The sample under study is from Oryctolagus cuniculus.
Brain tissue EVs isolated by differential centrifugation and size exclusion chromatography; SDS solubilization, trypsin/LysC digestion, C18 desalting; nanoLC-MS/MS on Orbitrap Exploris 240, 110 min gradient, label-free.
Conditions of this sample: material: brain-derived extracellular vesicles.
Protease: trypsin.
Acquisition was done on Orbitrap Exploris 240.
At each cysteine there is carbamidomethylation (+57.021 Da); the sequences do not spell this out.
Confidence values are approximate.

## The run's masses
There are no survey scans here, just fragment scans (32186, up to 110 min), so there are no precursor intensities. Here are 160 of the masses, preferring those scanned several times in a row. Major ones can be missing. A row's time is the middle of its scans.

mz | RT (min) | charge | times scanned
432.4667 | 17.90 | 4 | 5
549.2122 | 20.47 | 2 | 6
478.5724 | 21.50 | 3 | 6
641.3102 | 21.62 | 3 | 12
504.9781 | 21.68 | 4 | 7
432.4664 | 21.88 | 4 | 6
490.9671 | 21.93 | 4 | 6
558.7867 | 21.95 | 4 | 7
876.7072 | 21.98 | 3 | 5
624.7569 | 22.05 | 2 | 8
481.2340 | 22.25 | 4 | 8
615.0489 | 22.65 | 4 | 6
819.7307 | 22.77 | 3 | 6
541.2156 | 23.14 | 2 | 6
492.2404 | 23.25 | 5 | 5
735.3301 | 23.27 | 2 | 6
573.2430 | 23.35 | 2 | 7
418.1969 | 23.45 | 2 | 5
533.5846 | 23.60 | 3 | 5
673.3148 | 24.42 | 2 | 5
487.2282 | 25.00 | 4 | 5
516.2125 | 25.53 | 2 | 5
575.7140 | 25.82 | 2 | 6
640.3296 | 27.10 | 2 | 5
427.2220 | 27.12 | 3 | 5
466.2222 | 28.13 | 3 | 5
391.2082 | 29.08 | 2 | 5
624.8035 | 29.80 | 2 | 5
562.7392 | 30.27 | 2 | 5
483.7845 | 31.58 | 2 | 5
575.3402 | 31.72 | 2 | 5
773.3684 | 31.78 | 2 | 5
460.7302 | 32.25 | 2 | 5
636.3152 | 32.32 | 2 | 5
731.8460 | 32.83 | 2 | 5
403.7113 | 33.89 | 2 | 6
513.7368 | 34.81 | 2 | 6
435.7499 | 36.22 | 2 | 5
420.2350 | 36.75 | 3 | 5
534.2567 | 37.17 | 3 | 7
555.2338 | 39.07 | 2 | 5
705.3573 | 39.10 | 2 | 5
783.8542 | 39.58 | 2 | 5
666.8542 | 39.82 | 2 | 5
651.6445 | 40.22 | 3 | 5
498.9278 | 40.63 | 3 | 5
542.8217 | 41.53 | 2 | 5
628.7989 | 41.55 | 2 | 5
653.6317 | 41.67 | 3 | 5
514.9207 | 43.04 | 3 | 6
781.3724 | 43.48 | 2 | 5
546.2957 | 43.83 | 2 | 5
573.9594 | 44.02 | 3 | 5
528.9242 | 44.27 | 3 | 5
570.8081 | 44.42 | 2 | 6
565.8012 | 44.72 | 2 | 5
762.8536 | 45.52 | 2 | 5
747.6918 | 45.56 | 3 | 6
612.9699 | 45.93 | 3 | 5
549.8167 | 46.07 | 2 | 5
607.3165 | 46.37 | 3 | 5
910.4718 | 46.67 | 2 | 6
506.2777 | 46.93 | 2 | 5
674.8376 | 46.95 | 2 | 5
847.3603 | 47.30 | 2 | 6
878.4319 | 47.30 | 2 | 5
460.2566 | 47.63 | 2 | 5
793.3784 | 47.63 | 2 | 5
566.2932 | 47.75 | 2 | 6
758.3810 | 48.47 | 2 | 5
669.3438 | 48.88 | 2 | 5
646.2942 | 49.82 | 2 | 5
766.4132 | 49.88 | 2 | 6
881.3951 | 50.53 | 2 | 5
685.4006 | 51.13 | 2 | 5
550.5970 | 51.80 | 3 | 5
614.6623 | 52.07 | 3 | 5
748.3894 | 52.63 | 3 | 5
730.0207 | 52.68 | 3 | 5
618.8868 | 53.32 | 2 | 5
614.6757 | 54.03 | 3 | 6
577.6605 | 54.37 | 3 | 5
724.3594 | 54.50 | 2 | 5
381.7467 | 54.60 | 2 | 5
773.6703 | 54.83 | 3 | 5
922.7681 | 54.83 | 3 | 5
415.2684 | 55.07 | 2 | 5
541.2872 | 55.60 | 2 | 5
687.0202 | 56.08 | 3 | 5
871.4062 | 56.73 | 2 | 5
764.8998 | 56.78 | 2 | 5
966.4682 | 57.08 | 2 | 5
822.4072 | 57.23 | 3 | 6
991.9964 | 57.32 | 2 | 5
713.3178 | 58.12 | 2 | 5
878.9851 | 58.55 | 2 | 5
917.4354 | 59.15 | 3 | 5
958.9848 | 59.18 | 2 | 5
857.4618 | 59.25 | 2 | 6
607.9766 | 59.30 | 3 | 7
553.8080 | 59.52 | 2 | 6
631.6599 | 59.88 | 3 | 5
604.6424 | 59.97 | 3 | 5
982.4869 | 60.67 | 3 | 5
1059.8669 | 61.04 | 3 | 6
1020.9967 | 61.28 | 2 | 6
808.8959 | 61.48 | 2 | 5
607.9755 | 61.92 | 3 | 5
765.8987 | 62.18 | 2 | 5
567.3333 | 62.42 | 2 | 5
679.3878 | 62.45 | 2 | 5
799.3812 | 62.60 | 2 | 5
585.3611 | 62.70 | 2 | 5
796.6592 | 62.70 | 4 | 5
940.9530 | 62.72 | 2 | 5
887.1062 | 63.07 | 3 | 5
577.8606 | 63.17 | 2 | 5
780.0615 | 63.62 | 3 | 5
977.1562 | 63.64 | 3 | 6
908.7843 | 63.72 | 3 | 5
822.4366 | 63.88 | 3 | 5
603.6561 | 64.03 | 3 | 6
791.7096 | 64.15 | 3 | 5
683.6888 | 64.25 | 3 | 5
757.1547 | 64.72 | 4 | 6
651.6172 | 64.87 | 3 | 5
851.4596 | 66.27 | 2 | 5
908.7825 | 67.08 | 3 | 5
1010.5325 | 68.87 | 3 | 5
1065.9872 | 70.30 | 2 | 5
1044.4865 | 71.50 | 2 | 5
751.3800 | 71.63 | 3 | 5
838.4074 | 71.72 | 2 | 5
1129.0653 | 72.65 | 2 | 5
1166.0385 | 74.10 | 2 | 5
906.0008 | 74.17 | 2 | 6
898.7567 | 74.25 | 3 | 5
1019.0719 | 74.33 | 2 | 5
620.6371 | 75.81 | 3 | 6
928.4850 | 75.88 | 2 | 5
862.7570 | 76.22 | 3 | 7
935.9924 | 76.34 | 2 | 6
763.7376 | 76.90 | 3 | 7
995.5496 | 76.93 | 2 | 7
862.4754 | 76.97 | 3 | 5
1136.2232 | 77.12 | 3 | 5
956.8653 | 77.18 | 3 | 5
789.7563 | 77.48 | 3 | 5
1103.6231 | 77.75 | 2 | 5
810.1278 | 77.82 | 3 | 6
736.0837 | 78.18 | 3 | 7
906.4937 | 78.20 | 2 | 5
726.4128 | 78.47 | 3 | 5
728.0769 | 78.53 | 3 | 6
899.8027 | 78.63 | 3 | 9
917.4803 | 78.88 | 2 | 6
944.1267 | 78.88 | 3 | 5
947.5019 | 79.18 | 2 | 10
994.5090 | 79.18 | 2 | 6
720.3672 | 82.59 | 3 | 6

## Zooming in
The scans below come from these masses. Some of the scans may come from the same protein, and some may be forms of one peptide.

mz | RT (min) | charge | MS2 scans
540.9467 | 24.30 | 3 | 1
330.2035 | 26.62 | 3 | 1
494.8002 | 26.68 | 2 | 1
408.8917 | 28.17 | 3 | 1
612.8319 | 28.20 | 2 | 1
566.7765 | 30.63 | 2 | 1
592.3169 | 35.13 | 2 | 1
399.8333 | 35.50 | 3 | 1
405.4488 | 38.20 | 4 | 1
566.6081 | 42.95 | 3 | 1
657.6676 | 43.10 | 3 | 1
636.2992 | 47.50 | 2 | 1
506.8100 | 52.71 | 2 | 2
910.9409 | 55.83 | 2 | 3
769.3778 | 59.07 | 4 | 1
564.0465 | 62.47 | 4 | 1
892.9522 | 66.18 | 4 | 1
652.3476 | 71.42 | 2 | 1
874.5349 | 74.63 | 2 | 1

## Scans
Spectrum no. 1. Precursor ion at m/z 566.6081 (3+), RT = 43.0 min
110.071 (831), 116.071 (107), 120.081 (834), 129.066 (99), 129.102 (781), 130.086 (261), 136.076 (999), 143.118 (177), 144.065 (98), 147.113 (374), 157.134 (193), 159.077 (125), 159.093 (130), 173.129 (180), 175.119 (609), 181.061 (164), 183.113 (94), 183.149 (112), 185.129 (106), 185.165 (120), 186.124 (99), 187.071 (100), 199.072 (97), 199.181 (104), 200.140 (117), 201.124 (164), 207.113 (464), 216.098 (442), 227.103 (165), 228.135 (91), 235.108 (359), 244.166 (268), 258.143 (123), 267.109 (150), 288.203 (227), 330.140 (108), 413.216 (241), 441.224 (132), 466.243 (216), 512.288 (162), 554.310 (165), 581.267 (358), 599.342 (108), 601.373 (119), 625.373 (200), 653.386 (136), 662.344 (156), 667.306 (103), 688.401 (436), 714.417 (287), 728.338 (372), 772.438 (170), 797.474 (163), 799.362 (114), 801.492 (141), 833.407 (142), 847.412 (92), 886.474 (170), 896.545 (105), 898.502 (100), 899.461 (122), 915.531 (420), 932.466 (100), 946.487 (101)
Best candidate: unidentified

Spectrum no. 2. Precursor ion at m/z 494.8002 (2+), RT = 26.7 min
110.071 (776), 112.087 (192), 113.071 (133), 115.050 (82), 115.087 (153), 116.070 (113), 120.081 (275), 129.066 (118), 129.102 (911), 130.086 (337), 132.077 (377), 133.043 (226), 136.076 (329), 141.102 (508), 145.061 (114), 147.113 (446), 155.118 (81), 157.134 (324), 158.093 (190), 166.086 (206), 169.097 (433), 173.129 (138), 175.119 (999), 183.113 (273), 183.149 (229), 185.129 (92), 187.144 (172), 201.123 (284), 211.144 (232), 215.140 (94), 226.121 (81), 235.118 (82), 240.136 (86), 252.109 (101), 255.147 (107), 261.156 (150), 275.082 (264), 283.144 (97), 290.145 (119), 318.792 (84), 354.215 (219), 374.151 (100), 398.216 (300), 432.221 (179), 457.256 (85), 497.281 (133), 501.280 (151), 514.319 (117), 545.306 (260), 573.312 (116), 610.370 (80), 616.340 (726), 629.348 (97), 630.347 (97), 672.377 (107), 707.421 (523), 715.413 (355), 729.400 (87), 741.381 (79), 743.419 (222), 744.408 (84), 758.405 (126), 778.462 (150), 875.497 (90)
Best candidate: IPAPLVHNK
Confidence: 99%
Other possibilities: n/a
Ion assignments: y1-H2O (129.102); immonium H (110.071); y6 (707.421); y1 (147.113); y1-NH3 (130.086); y3 (398.216); b2 (211.144); a2 (183.149); y6^2 (354.215); y2 (261.156); y7 (778.462); y4 (497.281); y8 (875.497); y5 (610.370)
Another precursor seems to contribute: NCVAIAADR (2+), giving y1 (175.119); b2 (275.082); y2 (290.145); b3 (374.151); y4 (432.221); y5 (545.306); y6 (616.340); y7 (715.413)

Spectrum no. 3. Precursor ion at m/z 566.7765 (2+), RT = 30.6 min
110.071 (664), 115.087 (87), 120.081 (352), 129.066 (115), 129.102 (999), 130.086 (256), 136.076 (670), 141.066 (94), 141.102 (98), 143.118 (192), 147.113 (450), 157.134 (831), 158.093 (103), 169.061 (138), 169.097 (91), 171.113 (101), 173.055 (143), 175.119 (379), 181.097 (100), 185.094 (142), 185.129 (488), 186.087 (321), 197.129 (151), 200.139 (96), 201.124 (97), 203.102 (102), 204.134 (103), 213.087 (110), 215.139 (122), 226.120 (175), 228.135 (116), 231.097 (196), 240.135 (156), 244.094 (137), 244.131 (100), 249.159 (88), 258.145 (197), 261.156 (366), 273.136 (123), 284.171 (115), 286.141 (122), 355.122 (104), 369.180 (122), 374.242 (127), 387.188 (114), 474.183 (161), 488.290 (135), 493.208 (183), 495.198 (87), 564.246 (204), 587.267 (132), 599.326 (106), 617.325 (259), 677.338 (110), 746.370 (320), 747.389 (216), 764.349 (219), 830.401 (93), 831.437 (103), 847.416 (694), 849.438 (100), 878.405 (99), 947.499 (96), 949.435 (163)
Best candidate: KEEGVAGEGEK
Confidence: 90%
Other possibilities: n/a
Ion assignments: y1-H2O (129.102); y1 (147.113); y8 (746.370); y1-NH3 (130.086); b2 (258.145); b2-H2O (240.135); b3-H2O (369.180); b3 (387.188)

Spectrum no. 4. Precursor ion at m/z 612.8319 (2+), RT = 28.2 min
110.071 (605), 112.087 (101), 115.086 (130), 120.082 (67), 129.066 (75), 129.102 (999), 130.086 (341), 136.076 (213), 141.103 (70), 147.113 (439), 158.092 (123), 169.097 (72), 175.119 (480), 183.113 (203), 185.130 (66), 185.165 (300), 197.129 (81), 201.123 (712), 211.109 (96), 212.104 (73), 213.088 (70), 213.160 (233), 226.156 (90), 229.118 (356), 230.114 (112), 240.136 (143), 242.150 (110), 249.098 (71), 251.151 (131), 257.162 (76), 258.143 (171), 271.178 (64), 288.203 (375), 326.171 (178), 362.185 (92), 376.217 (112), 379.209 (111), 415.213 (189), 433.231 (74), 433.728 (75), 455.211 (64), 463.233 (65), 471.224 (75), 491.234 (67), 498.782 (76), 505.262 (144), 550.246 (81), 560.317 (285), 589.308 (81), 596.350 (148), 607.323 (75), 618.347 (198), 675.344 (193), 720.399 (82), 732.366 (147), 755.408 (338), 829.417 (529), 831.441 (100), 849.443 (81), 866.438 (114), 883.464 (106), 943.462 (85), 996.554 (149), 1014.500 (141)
Best candidate: EVLQHLETQK
Confidence: 99%
Other possibilities: n/a
Ion assignments: y1-H2O (129.102); a2 (201.123); immonium H (110.071); y1 (147.113); b2 (229.118); y1-NH3 (130.086); y6 (755.408); y5 (618.347); y2-NH3 (258.143); y8 (996.554); y4 (505.262); y7-NH3 (866.438); y3 (376.217); int(LQH) (379.209); y7 (883.464); b7-H2O (831.441); b2-H2O (211.109); b6 (720.399); b5-H2O (589.308); b7 (849.443); y8^2 (498.782); y2-H2O (257.162); b5 (607.323); y7-NH3^2 (433.728); y7-H2O^2 (433.231)

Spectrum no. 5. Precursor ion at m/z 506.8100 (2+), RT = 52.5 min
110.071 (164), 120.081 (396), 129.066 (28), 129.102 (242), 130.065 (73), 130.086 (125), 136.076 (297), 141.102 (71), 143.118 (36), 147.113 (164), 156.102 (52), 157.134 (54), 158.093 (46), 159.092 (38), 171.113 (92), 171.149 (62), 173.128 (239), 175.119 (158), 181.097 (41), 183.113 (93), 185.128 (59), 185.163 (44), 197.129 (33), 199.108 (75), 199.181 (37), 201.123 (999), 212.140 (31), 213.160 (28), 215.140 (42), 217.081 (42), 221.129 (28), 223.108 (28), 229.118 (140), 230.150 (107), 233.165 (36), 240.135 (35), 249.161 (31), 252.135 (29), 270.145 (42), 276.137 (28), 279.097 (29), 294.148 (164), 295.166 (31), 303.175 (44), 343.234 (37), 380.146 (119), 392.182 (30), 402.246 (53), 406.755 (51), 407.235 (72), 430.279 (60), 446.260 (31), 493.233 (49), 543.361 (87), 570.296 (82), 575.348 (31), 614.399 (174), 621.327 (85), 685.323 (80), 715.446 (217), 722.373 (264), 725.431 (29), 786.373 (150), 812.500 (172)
Best candidate: SLPTALAALR
Confidence: 99%
Other possibilities: n/a
Ion assignments: b2 (201.123); a2 (173.128); y7 (715.446); y6 (614.399); y8 (812.500); y1 (175.119); b2-H2O (183.113); y5 (543.361); y4 (430.279); y8^2 (406.755); y1-NH3 (158.093); int(PTA) (270.145); int(PTA-H2O) (252.135)

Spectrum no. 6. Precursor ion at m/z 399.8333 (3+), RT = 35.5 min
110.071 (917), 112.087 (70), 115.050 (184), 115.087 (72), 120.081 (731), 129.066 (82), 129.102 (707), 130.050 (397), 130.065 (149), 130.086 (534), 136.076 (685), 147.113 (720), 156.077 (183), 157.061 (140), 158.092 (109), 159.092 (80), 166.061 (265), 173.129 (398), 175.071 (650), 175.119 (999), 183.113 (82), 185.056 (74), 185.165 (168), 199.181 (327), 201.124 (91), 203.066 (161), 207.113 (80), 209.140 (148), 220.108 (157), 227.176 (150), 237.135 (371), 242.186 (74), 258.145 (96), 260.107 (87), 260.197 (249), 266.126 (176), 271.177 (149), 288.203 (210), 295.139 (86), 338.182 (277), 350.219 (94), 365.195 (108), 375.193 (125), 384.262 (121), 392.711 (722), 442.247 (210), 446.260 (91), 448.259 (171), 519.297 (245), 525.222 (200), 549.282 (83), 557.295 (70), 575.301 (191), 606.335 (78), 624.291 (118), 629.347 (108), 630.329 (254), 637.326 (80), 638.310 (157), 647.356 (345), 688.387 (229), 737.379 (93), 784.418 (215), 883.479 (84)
Best candidate: NFHCWDYR
Confidence: 80%
Other possibilities: n/a
Ion assignments: y1 (175.119); immonium H (110.071); immonium F (120.081); immonium Y (136.076); y2 (338.182); y1-NH3 (158.092); immonium W (159.092); immonium R-NH3 (112.087)

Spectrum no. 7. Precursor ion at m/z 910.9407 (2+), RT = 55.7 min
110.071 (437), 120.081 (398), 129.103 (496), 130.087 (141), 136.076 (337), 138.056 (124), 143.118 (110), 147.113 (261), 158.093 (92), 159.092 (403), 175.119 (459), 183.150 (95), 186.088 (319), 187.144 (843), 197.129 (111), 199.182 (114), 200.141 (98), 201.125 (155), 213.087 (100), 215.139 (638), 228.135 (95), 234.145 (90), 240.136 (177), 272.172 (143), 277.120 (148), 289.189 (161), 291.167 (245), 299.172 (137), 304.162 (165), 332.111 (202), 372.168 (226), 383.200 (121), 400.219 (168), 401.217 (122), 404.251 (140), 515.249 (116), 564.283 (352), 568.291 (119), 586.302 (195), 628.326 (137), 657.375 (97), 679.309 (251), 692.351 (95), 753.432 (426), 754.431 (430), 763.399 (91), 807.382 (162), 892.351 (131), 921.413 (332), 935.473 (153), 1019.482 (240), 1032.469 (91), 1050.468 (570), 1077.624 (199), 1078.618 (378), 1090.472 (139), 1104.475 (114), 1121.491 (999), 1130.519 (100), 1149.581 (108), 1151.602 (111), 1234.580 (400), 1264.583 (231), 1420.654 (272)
Best candidate: no reliable match

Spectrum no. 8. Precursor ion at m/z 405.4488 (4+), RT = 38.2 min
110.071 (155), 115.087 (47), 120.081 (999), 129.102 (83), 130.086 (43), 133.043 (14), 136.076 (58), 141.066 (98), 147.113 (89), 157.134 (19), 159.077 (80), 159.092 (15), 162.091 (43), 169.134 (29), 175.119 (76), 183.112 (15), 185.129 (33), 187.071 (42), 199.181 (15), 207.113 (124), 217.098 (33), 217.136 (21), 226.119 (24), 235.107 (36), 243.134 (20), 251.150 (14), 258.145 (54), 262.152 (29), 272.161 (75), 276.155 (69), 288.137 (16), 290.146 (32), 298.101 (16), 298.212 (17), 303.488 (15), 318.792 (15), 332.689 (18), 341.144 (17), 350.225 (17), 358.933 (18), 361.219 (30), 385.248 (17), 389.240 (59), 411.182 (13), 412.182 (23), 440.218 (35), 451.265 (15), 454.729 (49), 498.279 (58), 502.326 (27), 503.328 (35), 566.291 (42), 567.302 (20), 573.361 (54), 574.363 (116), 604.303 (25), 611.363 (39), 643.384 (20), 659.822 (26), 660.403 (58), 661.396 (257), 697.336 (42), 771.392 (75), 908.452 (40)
Best candidate: ADPQDALHCLHVSR
Confidence: 99%
Other possibilities: n/a
Ion assignments: immonium H (110.071); a2 (159.077); y1 (175.119); y6 (771.392); y4 (498.279); y7^2 (454.729); b2 (187.071); y7 (908.452); y5 (611.363); y3 (361.219); y2 (262.152); y11-NH3^2 (659.822); y10^2 (604.303); b4 (412.182); y12^4 (358.933); int(DPQ) (341.144); y7^3 (303.488); immonium C(cam) (133.043); int(LHC) (411.182)

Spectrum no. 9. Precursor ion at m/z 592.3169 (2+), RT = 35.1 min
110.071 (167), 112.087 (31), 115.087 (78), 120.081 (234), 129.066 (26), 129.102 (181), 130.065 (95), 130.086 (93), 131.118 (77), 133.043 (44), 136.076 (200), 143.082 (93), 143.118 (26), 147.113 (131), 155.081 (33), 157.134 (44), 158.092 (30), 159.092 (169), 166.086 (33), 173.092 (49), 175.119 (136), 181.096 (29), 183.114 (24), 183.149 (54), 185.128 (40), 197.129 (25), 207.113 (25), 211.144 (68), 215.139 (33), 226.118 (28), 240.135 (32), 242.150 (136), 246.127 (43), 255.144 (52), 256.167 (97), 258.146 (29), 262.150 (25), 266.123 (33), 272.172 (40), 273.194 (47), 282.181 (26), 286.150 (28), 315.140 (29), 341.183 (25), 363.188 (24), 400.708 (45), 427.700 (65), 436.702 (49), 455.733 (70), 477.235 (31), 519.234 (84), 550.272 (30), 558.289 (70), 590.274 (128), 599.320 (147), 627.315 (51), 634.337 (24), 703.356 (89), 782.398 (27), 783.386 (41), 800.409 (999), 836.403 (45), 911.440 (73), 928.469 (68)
Best candidate: AALQPLASCPR
Confidence: 99%
Other possibilities: n/a
Ion assignments: y7 (800.409); y1 (175.119); int(LQ) (242.150); y5 (590.274); b3 (256.167); b2 (143.082); y6 (703.356); y4 (519.234); a2 (115.087); y8-NH3 (911.440); y8-H2O^2 (455.733); y8 (928.469); int(PL) (211.144); int(PL-CO) (183.149); y2-NH3 (255.144); y7^2 (400.708); int(AL-CO) (157.134); immonium C(cam) (133.043); y7-NH3 (783.386); int(AL) (185.128); y2 (272.172); immonium R-NH3 (112.087); y1-NH3 (158.092); int(QP) (226.118); y7-H2O (782.398); int(PLA) (282.181)

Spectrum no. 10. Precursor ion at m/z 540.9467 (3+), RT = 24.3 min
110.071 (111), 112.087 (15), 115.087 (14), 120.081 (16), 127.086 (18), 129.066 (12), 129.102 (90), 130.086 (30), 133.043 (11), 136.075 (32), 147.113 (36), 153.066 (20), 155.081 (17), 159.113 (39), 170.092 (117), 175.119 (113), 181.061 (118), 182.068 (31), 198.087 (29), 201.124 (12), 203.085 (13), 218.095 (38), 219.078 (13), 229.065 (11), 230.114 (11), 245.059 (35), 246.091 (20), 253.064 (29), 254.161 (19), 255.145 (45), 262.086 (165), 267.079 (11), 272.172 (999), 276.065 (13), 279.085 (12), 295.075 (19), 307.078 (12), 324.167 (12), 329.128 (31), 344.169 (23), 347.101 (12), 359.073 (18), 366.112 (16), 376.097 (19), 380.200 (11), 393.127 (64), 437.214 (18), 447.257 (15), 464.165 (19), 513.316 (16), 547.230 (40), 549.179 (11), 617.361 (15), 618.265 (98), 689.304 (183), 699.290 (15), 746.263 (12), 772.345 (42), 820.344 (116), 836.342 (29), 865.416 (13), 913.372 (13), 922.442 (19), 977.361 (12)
Best candidate: SVHQLGHNMAVTQAK
Confidence: 90%
Other possibilities: n/a
Ion assignments: immonium H (110.071); y1-H2O (129.102); a2 (159.113); y1 (147.113); y1-NH3 (130.086); y4 (447.257); y6 (617.361); b3 (324.167); y2-NH3 (201.124); b7^2 (380.200)
Another precursor seems to contribute: NM(ox)MAACDPR (2+), giving y1 (175.119); b2 (262.086); y2 (272.172); b3 (393.127); b4 (464.165); y4 (547.230); y5 (618.265); y6 (689.304); y7 (820.344)

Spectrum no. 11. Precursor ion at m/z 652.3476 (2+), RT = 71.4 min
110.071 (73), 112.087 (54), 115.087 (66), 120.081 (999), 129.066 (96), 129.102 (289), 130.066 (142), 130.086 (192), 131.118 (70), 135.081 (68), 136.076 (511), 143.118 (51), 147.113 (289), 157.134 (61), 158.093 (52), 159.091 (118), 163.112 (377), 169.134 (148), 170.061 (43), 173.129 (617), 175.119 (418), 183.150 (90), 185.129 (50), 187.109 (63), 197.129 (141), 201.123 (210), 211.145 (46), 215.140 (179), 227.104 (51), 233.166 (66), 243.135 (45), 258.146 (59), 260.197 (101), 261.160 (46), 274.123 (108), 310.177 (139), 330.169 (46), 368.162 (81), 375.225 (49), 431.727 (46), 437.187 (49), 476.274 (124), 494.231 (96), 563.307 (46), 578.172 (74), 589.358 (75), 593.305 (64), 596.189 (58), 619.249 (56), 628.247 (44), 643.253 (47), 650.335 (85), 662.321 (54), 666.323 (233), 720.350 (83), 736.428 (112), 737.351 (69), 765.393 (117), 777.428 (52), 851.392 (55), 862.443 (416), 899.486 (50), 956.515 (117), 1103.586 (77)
Best candidate: SLFGYFLTDLK
Confidence: 99%
Other possibilities: n/a
Ion assignments: immonium F (120.081); a2 (173.129); immonium Y (136.076); y1-H2O (129.102); y1 (147.113); b2 (201.123); y1-NH3 (130.086); int(LT) (215.140); int(LT-H2O) (197.129); y4 (476.274); y8 (956.515); y6 (736.428); y2 (260.197); int(FGY) (368.162); y9 (1103.586); y5 (589.358); int(LF-CO) (233.166); y7 (899.486); y3 (375.225); int(LTD) (330.169); int(LF) (261.160)

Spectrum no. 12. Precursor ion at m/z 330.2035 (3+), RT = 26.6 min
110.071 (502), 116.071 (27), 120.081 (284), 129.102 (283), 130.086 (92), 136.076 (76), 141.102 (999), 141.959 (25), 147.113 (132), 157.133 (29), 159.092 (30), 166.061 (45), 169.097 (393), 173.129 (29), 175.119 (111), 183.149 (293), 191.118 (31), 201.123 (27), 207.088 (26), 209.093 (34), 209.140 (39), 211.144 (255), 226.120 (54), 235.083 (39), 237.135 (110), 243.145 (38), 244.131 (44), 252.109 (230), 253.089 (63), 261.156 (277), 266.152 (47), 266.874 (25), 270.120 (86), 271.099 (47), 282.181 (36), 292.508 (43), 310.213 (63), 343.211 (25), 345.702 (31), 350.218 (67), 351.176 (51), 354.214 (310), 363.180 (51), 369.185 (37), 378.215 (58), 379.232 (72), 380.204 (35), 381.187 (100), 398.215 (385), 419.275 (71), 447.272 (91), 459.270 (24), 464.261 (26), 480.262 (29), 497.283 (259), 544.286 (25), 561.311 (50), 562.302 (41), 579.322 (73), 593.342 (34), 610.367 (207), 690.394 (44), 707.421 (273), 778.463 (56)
Same neutral mass as scan 2, at another charge and at about the same time. Shared peaks include scan 2's y1, y2, y3, y4, y5, y6, y6^2 and y7.
Best candidate: IPAPLVHNK
Confidence: 99%
Other possibilities: n/a
Ion assignments: int(PA-CO) (141.102); immonium H (110.071); int(PA) (169.097); y3 (398.215); y6^2 (354.214); a2 (183.149); y1-H2O (129.102); y2 (261.156); y6 (707.421); y4 (497.283); b2 (211.144); int(HN) (252.109); y5 (610.367); y1 (147.113); int(VH) (237.135); y3-NH3 (381.187); y1-NH3 (130.086); int(PLVH) (447.272); b4 (379.232); int(LVH) (350.218); int(PLV) (310.213); y7 (778.463); int(VHN) (351.176); int(PLVHN) (561.311); int(PAP) (266.152); y6-NH3 (690.394); y2-NH3 (244.131); y8^3 (292.508); int(VH-CO) (209.140); y2-H2O (243.145); b3 (282.181); y3-H2O (380.204); y5-NH3 (593.342); y6-NH3^2 (345.702); int(LVHN) (464.261)

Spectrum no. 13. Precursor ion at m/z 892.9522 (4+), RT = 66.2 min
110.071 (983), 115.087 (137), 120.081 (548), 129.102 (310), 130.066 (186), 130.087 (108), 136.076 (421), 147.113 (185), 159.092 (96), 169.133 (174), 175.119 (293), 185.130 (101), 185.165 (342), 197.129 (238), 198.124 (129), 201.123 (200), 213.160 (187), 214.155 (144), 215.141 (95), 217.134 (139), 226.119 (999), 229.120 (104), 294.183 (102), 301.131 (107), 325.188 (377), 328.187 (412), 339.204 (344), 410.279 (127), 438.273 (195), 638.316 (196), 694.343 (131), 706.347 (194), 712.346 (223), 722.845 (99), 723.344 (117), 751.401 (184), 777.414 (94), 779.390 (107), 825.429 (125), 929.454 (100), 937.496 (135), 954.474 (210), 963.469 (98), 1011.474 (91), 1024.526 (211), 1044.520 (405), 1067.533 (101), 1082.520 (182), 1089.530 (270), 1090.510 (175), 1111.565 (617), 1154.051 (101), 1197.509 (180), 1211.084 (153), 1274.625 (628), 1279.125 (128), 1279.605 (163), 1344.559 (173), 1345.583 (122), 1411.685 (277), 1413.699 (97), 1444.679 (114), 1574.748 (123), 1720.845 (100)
Best candidate: VPQIPFGSSVHIEPYTELYHYSSSVITSSSTR
Confidence: 90%
Other possibilities: n/a
Ion assignments: int(PQ) (226.119); immonium H (110.071); y12 (1274.625); y11 (1111.565); immonium F (120.081); immonium Y (136.076); y28^3 (1044.520); b3 (325.188); int(PQI) (339.204); int(VI-CO) (185.165); y1 (175.119); y13 (1411.685); y19^2 (1089.530); b2 (197.129); y10 (1024.526); y6 (638.316); b4 (438.273); y13^2 (706.347); int(VI) (213.160); y7 (751.401); a2 (169.133); y9 (937.496); y18^3 (694.343); int(PQ-CO) (198.124); y22^2 (1279.125); a4 (410.279); y14 (1574.748); int(YH) (301.131); y20^2 (1154.051); int(IT) (215.141)

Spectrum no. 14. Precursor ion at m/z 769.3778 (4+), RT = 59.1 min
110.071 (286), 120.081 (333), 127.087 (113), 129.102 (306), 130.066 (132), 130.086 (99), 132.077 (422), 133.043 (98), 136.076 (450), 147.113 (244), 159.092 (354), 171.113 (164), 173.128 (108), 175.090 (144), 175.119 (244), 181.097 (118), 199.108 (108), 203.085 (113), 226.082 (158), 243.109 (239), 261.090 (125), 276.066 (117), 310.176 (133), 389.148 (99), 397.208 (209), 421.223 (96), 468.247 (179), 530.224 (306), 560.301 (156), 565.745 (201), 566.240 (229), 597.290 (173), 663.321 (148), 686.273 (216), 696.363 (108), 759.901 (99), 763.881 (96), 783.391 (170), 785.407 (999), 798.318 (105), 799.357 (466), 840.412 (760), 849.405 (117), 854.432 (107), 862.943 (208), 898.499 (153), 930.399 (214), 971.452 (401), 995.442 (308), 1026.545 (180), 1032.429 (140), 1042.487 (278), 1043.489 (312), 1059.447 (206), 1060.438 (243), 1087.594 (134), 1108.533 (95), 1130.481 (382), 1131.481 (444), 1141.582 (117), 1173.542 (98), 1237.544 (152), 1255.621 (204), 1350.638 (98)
Best candidate: NQPSHVWLCDLPTASLNDQLPQHTFR
Confidence: 99%
Other possibilities: n/a
Ion assignments: y6 (785.407); immonium W (159.092); immonium F (120.081); immonium H (110.071); y1 (175.119); b2 (243.109); y15^2 (862.943); y10 (1255.621); y8 (1026.545); b2-NH3 (226.082); y4 (560.301); y7 (898.499); b10 (1237.544); b6 (663.321); y9 (1141.582); b7 (849.405); y15-NH3^2 (854.432); int(LCD) (389.148); b11 (1350.638); immonium C(cam) (133.043); y13^2 (763.881); int(PSHV) (421.223)
Another precursor seems to contribute: ASSHSTDLMEAMAMGSVEASYK (3+), giving y1 (147.113); y2 (310.176); y3 (397.208); y4 (468.247); y5 (597.290); b7 (686.273); y7 (783.391); b8 (799.357); y8 (840.412); b9 (930.399); y9 (971.452); y10 (1042.487); b10 (1059.447); b11 (1130.481)

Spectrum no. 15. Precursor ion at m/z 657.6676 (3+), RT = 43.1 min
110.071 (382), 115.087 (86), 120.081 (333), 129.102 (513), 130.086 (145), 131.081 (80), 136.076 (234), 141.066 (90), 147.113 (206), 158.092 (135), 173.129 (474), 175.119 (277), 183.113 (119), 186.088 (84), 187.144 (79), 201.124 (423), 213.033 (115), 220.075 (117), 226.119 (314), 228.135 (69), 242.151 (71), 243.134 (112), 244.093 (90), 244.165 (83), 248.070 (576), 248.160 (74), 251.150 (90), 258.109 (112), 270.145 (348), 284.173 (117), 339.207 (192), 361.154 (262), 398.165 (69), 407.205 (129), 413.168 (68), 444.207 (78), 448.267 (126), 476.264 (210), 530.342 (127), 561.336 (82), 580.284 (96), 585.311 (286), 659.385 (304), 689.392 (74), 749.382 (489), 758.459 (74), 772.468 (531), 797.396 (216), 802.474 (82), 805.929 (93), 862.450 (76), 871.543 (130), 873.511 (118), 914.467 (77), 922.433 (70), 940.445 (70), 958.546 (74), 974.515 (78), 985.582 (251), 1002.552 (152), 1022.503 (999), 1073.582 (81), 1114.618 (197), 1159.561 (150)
Best candidate: SCLLPQLHPQPDAGPQGR
Confidence: 90%
Other possibilities: n/a
Ion assignments: y10 (1022.503); b2 (248.070); y14^2 (749.382); immonium H (110.071); int(AGP) (226.119); y6 (585.311); y1 (175.119); b3 (361.154); y8 (797.396); int(PQLH) (476.264); y11 (1159.561); y1-NH3 (158.092); a2 (220.075); y11^2 (580.284); y15^2 (805.929); int(DAG) (244.093)
Another precursor seems to contribute: SLENVLEINKR (2+), giving b2 (201.124); b4 (444.207); y4 (530.342); y5 (659.385); y6 (772.468); y8 (985.582); y9 (1114.618)

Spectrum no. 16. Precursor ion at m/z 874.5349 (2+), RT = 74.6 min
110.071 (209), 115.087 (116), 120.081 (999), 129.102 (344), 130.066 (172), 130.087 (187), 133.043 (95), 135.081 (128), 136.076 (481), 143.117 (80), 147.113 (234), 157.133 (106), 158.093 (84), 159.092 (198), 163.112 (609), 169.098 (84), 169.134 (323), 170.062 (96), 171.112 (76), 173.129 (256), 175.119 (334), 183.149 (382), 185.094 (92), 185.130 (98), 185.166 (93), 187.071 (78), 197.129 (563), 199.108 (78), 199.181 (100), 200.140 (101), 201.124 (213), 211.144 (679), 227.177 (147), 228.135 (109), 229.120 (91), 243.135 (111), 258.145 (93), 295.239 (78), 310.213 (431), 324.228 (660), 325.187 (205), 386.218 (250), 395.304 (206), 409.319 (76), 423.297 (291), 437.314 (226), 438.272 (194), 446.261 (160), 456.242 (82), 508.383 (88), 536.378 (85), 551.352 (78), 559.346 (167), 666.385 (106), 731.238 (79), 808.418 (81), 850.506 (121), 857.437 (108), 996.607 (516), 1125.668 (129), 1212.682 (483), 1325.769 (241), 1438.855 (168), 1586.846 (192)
Best candidate: VPLLLSEPINIIDALK
Confidence: 99%
Other possibilities: n/a
Ion assignments: int(PLL) (324.228); b2 (197.129); y9 (996.607); y11 (1212.682); b3 (310.213); y1-H2O (129.102); a2 (169.134); b4 (423.297); y12 (1325.769); y1 (147.113); int(PLLL) (437.314); a4 (395.304); int(PIN) (325.187); int(PINI) (438.272); y1-NH3 (130.087); y13 (1438.855); y5 (559.346); y4 (446.261); int(PINIID) (666.385); a5 (508.383); b5 (536.378); int(NIID) (456.242); int(PINII) (551.352)

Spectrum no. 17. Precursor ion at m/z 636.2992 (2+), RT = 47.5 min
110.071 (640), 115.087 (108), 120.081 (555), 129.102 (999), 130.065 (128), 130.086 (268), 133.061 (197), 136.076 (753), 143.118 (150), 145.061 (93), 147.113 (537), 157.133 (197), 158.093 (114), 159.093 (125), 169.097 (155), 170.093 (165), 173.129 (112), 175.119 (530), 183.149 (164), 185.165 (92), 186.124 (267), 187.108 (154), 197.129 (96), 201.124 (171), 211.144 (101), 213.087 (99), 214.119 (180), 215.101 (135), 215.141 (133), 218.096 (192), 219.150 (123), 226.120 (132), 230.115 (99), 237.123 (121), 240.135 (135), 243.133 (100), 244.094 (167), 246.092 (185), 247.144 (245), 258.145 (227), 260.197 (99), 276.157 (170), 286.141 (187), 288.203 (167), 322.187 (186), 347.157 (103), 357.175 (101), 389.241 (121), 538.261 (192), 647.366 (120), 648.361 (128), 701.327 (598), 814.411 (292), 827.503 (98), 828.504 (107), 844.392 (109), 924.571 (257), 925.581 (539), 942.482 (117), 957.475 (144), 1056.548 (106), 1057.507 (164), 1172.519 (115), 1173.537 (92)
Best candidate: VDDQIYSEFR
Confidence: 99%
Other possibilities: n/a
Ion assignments: immonium Y (136.076); y5 (701.327); immonium F (120.081); y1 (175.119); y6 (814.411); y4 (538.261); y2 (322.187); y8 (1057.507); a2 (187.108); b2 (215.101); y7 (942.482); y9 (1172.519); y1-NH3 (158.093); int(DQI) (357.175)

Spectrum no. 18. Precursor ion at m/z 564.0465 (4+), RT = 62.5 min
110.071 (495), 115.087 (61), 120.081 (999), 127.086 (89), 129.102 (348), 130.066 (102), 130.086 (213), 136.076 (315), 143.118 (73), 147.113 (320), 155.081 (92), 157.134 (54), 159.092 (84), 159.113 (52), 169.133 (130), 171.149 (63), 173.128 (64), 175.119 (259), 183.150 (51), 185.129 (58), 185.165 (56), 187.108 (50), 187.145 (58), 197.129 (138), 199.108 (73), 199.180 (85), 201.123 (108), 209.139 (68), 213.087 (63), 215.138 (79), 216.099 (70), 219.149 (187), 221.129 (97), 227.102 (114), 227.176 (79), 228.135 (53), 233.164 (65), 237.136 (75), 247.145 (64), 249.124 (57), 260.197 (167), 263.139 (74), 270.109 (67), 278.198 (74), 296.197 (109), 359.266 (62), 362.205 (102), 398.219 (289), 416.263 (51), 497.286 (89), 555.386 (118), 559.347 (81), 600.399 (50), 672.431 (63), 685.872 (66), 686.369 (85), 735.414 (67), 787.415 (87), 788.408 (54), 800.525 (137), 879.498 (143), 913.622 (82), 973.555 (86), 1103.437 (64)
Best candidate: FLHVPDTFEGHFDGVPVVLK
Confidence: 90%
Other possibilities: n/a
Ion assignments: immonium F (120.081); immonium H (110.071); y1-H2O (129.102); y1 (147.113); b3 (398.219); y1-NH3 (130.086); y2 (260.197); y5 (555.386); int(VPV) (296.197); b4 (497.286); y5^2 (278.198); a2 (233.164); y3 (359.266)

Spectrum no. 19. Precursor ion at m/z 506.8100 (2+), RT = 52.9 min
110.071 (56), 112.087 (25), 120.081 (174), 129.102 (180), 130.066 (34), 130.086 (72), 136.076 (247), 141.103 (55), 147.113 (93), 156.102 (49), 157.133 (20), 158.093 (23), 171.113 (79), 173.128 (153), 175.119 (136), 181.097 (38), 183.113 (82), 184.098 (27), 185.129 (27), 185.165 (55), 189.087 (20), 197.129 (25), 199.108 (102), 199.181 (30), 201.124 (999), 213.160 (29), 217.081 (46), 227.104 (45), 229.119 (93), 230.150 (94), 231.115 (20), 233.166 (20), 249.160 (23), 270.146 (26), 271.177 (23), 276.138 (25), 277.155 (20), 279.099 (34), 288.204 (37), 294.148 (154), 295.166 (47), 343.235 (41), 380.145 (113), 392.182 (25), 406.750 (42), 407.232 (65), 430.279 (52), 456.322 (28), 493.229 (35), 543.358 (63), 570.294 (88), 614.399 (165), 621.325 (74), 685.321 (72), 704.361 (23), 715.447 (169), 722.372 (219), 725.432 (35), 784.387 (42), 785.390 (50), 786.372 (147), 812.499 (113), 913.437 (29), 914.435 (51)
Same precursor as scan 5 and at about the same time. The peaks in common include that scan's b2, y1, y4, y5, y6, y7, y8 and y8^2.
Best candidate: SLPTALAALR
Confidence: 99%
Other possibilities: n/a
Ion assignments: b2 (201.124); y7 (715.447); y6 (614.399); a2 (173.128); y1 (175.119); y8 (812.499); b2-H2O (183.113); y5 (543.358); y4 (430.279); y8^2 (406.750); y2 (288.204); int(PTA) (270.146); immonium R-NH3 (112.087); y1-NH3 (158.093); y2-NH3 (271.177)

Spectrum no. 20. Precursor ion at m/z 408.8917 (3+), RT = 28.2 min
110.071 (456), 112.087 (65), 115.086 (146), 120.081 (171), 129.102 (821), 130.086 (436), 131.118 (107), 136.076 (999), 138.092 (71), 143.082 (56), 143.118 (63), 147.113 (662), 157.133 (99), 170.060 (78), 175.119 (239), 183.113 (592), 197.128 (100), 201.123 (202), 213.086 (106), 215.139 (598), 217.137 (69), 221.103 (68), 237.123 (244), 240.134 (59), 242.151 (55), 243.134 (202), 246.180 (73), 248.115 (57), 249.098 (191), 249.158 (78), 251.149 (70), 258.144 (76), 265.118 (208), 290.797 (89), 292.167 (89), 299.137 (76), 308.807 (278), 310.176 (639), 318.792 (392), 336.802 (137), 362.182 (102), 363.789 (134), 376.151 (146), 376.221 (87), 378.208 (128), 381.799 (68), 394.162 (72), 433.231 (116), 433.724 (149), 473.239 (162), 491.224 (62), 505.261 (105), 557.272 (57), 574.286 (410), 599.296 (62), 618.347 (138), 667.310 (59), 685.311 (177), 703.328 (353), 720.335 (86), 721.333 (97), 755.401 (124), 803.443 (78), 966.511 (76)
Same neutral mass as scan 4, at another charge and at about the same time. Shared peaks include that scan's y1, y3, y4, y5 and y6.
Best candidate: EVLQHLETQK
Confidence: 99%
Other possibilities: n/a
Ion assignments: y1-H2O (129.102); y1 (147.113); immonium H (110.071); y1-NH3 (130.086); a2 (201.123); y7-NH3^2 (433.724); y5 (618.347); y6^2 (378.208); y6 (755.401); y7-H2O^2 (433.231); y4 (505.261); y3 (376.221); y2-NH3 (258.144); y2^2 (138.092)

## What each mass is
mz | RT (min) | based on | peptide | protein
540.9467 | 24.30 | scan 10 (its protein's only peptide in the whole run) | SVHQLGHNMAVTQAK | ZZEF1 (rests on one peptide)
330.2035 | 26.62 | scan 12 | IPAPLVHNK | CKMT1A
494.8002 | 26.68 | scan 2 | IPAPLVHNK | CKMT1A
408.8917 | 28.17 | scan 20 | EVLQHLETQK | RABGGTA
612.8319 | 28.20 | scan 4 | EVLQHLETQK | RABGGTA
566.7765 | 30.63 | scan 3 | KEEGVAGEGEK | PBDC1
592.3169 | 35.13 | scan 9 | AALQPLASCPR | RABGGTA
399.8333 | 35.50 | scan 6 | NFHCWDYR (uncertain) | RABGGTA, if the peptide is right
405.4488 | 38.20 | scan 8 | ADPQDALHCLHVSR | RABGGTA
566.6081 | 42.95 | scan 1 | unknown | -
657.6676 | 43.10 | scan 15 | SCLLPQLHPQPDAGPQGR | RABGGTA
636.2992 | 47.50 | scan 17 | VDDQIYSEFR | PBDC1
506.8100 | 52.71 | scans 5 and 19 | SLPTALAALR | RABGGTA
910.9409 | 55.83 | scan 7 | unknown | -
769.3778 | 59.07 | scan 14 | NQPSHVWLCDLPTASLNDQLPQHTFR | RABGGTA
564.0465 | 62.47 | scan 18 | FLHVPDTFEGHFDGVPVVLK | ITIH2
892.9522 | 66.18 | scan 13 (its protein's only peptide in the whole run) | VPQIPFGSSVHIEPYTELYHYSSSVITSSSTR | Nidogen 1 (A0A5F9DHG8) (rests on one peptide)
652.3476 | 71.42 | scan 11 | SLFGYFLTDLK | TIGAR
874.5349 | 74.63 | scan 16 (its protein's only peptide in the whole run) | VPLLLSEPINIIDALK | APOB (rests on one peptide)

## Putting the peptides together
- Scans 3 and 17: 2 peptides of Polysaccharide biosynthesis domain-containing protein (PBDC1, G1SEQ2). These scans cover residues 67-76 and 194-204 of its 221 residues.
- Scans 4, 5, 8, 9, 14, 15, 19 and 20: 6 peptides of Geranylgeranyl transferase type-2 subunit alpha (RABGGTA, G1SIN7). These scans cover residues 71-80, 185-202, 239-252, 294-319, 477-486 and 524-534 of its 567 residues. Scan 6 may belong here too.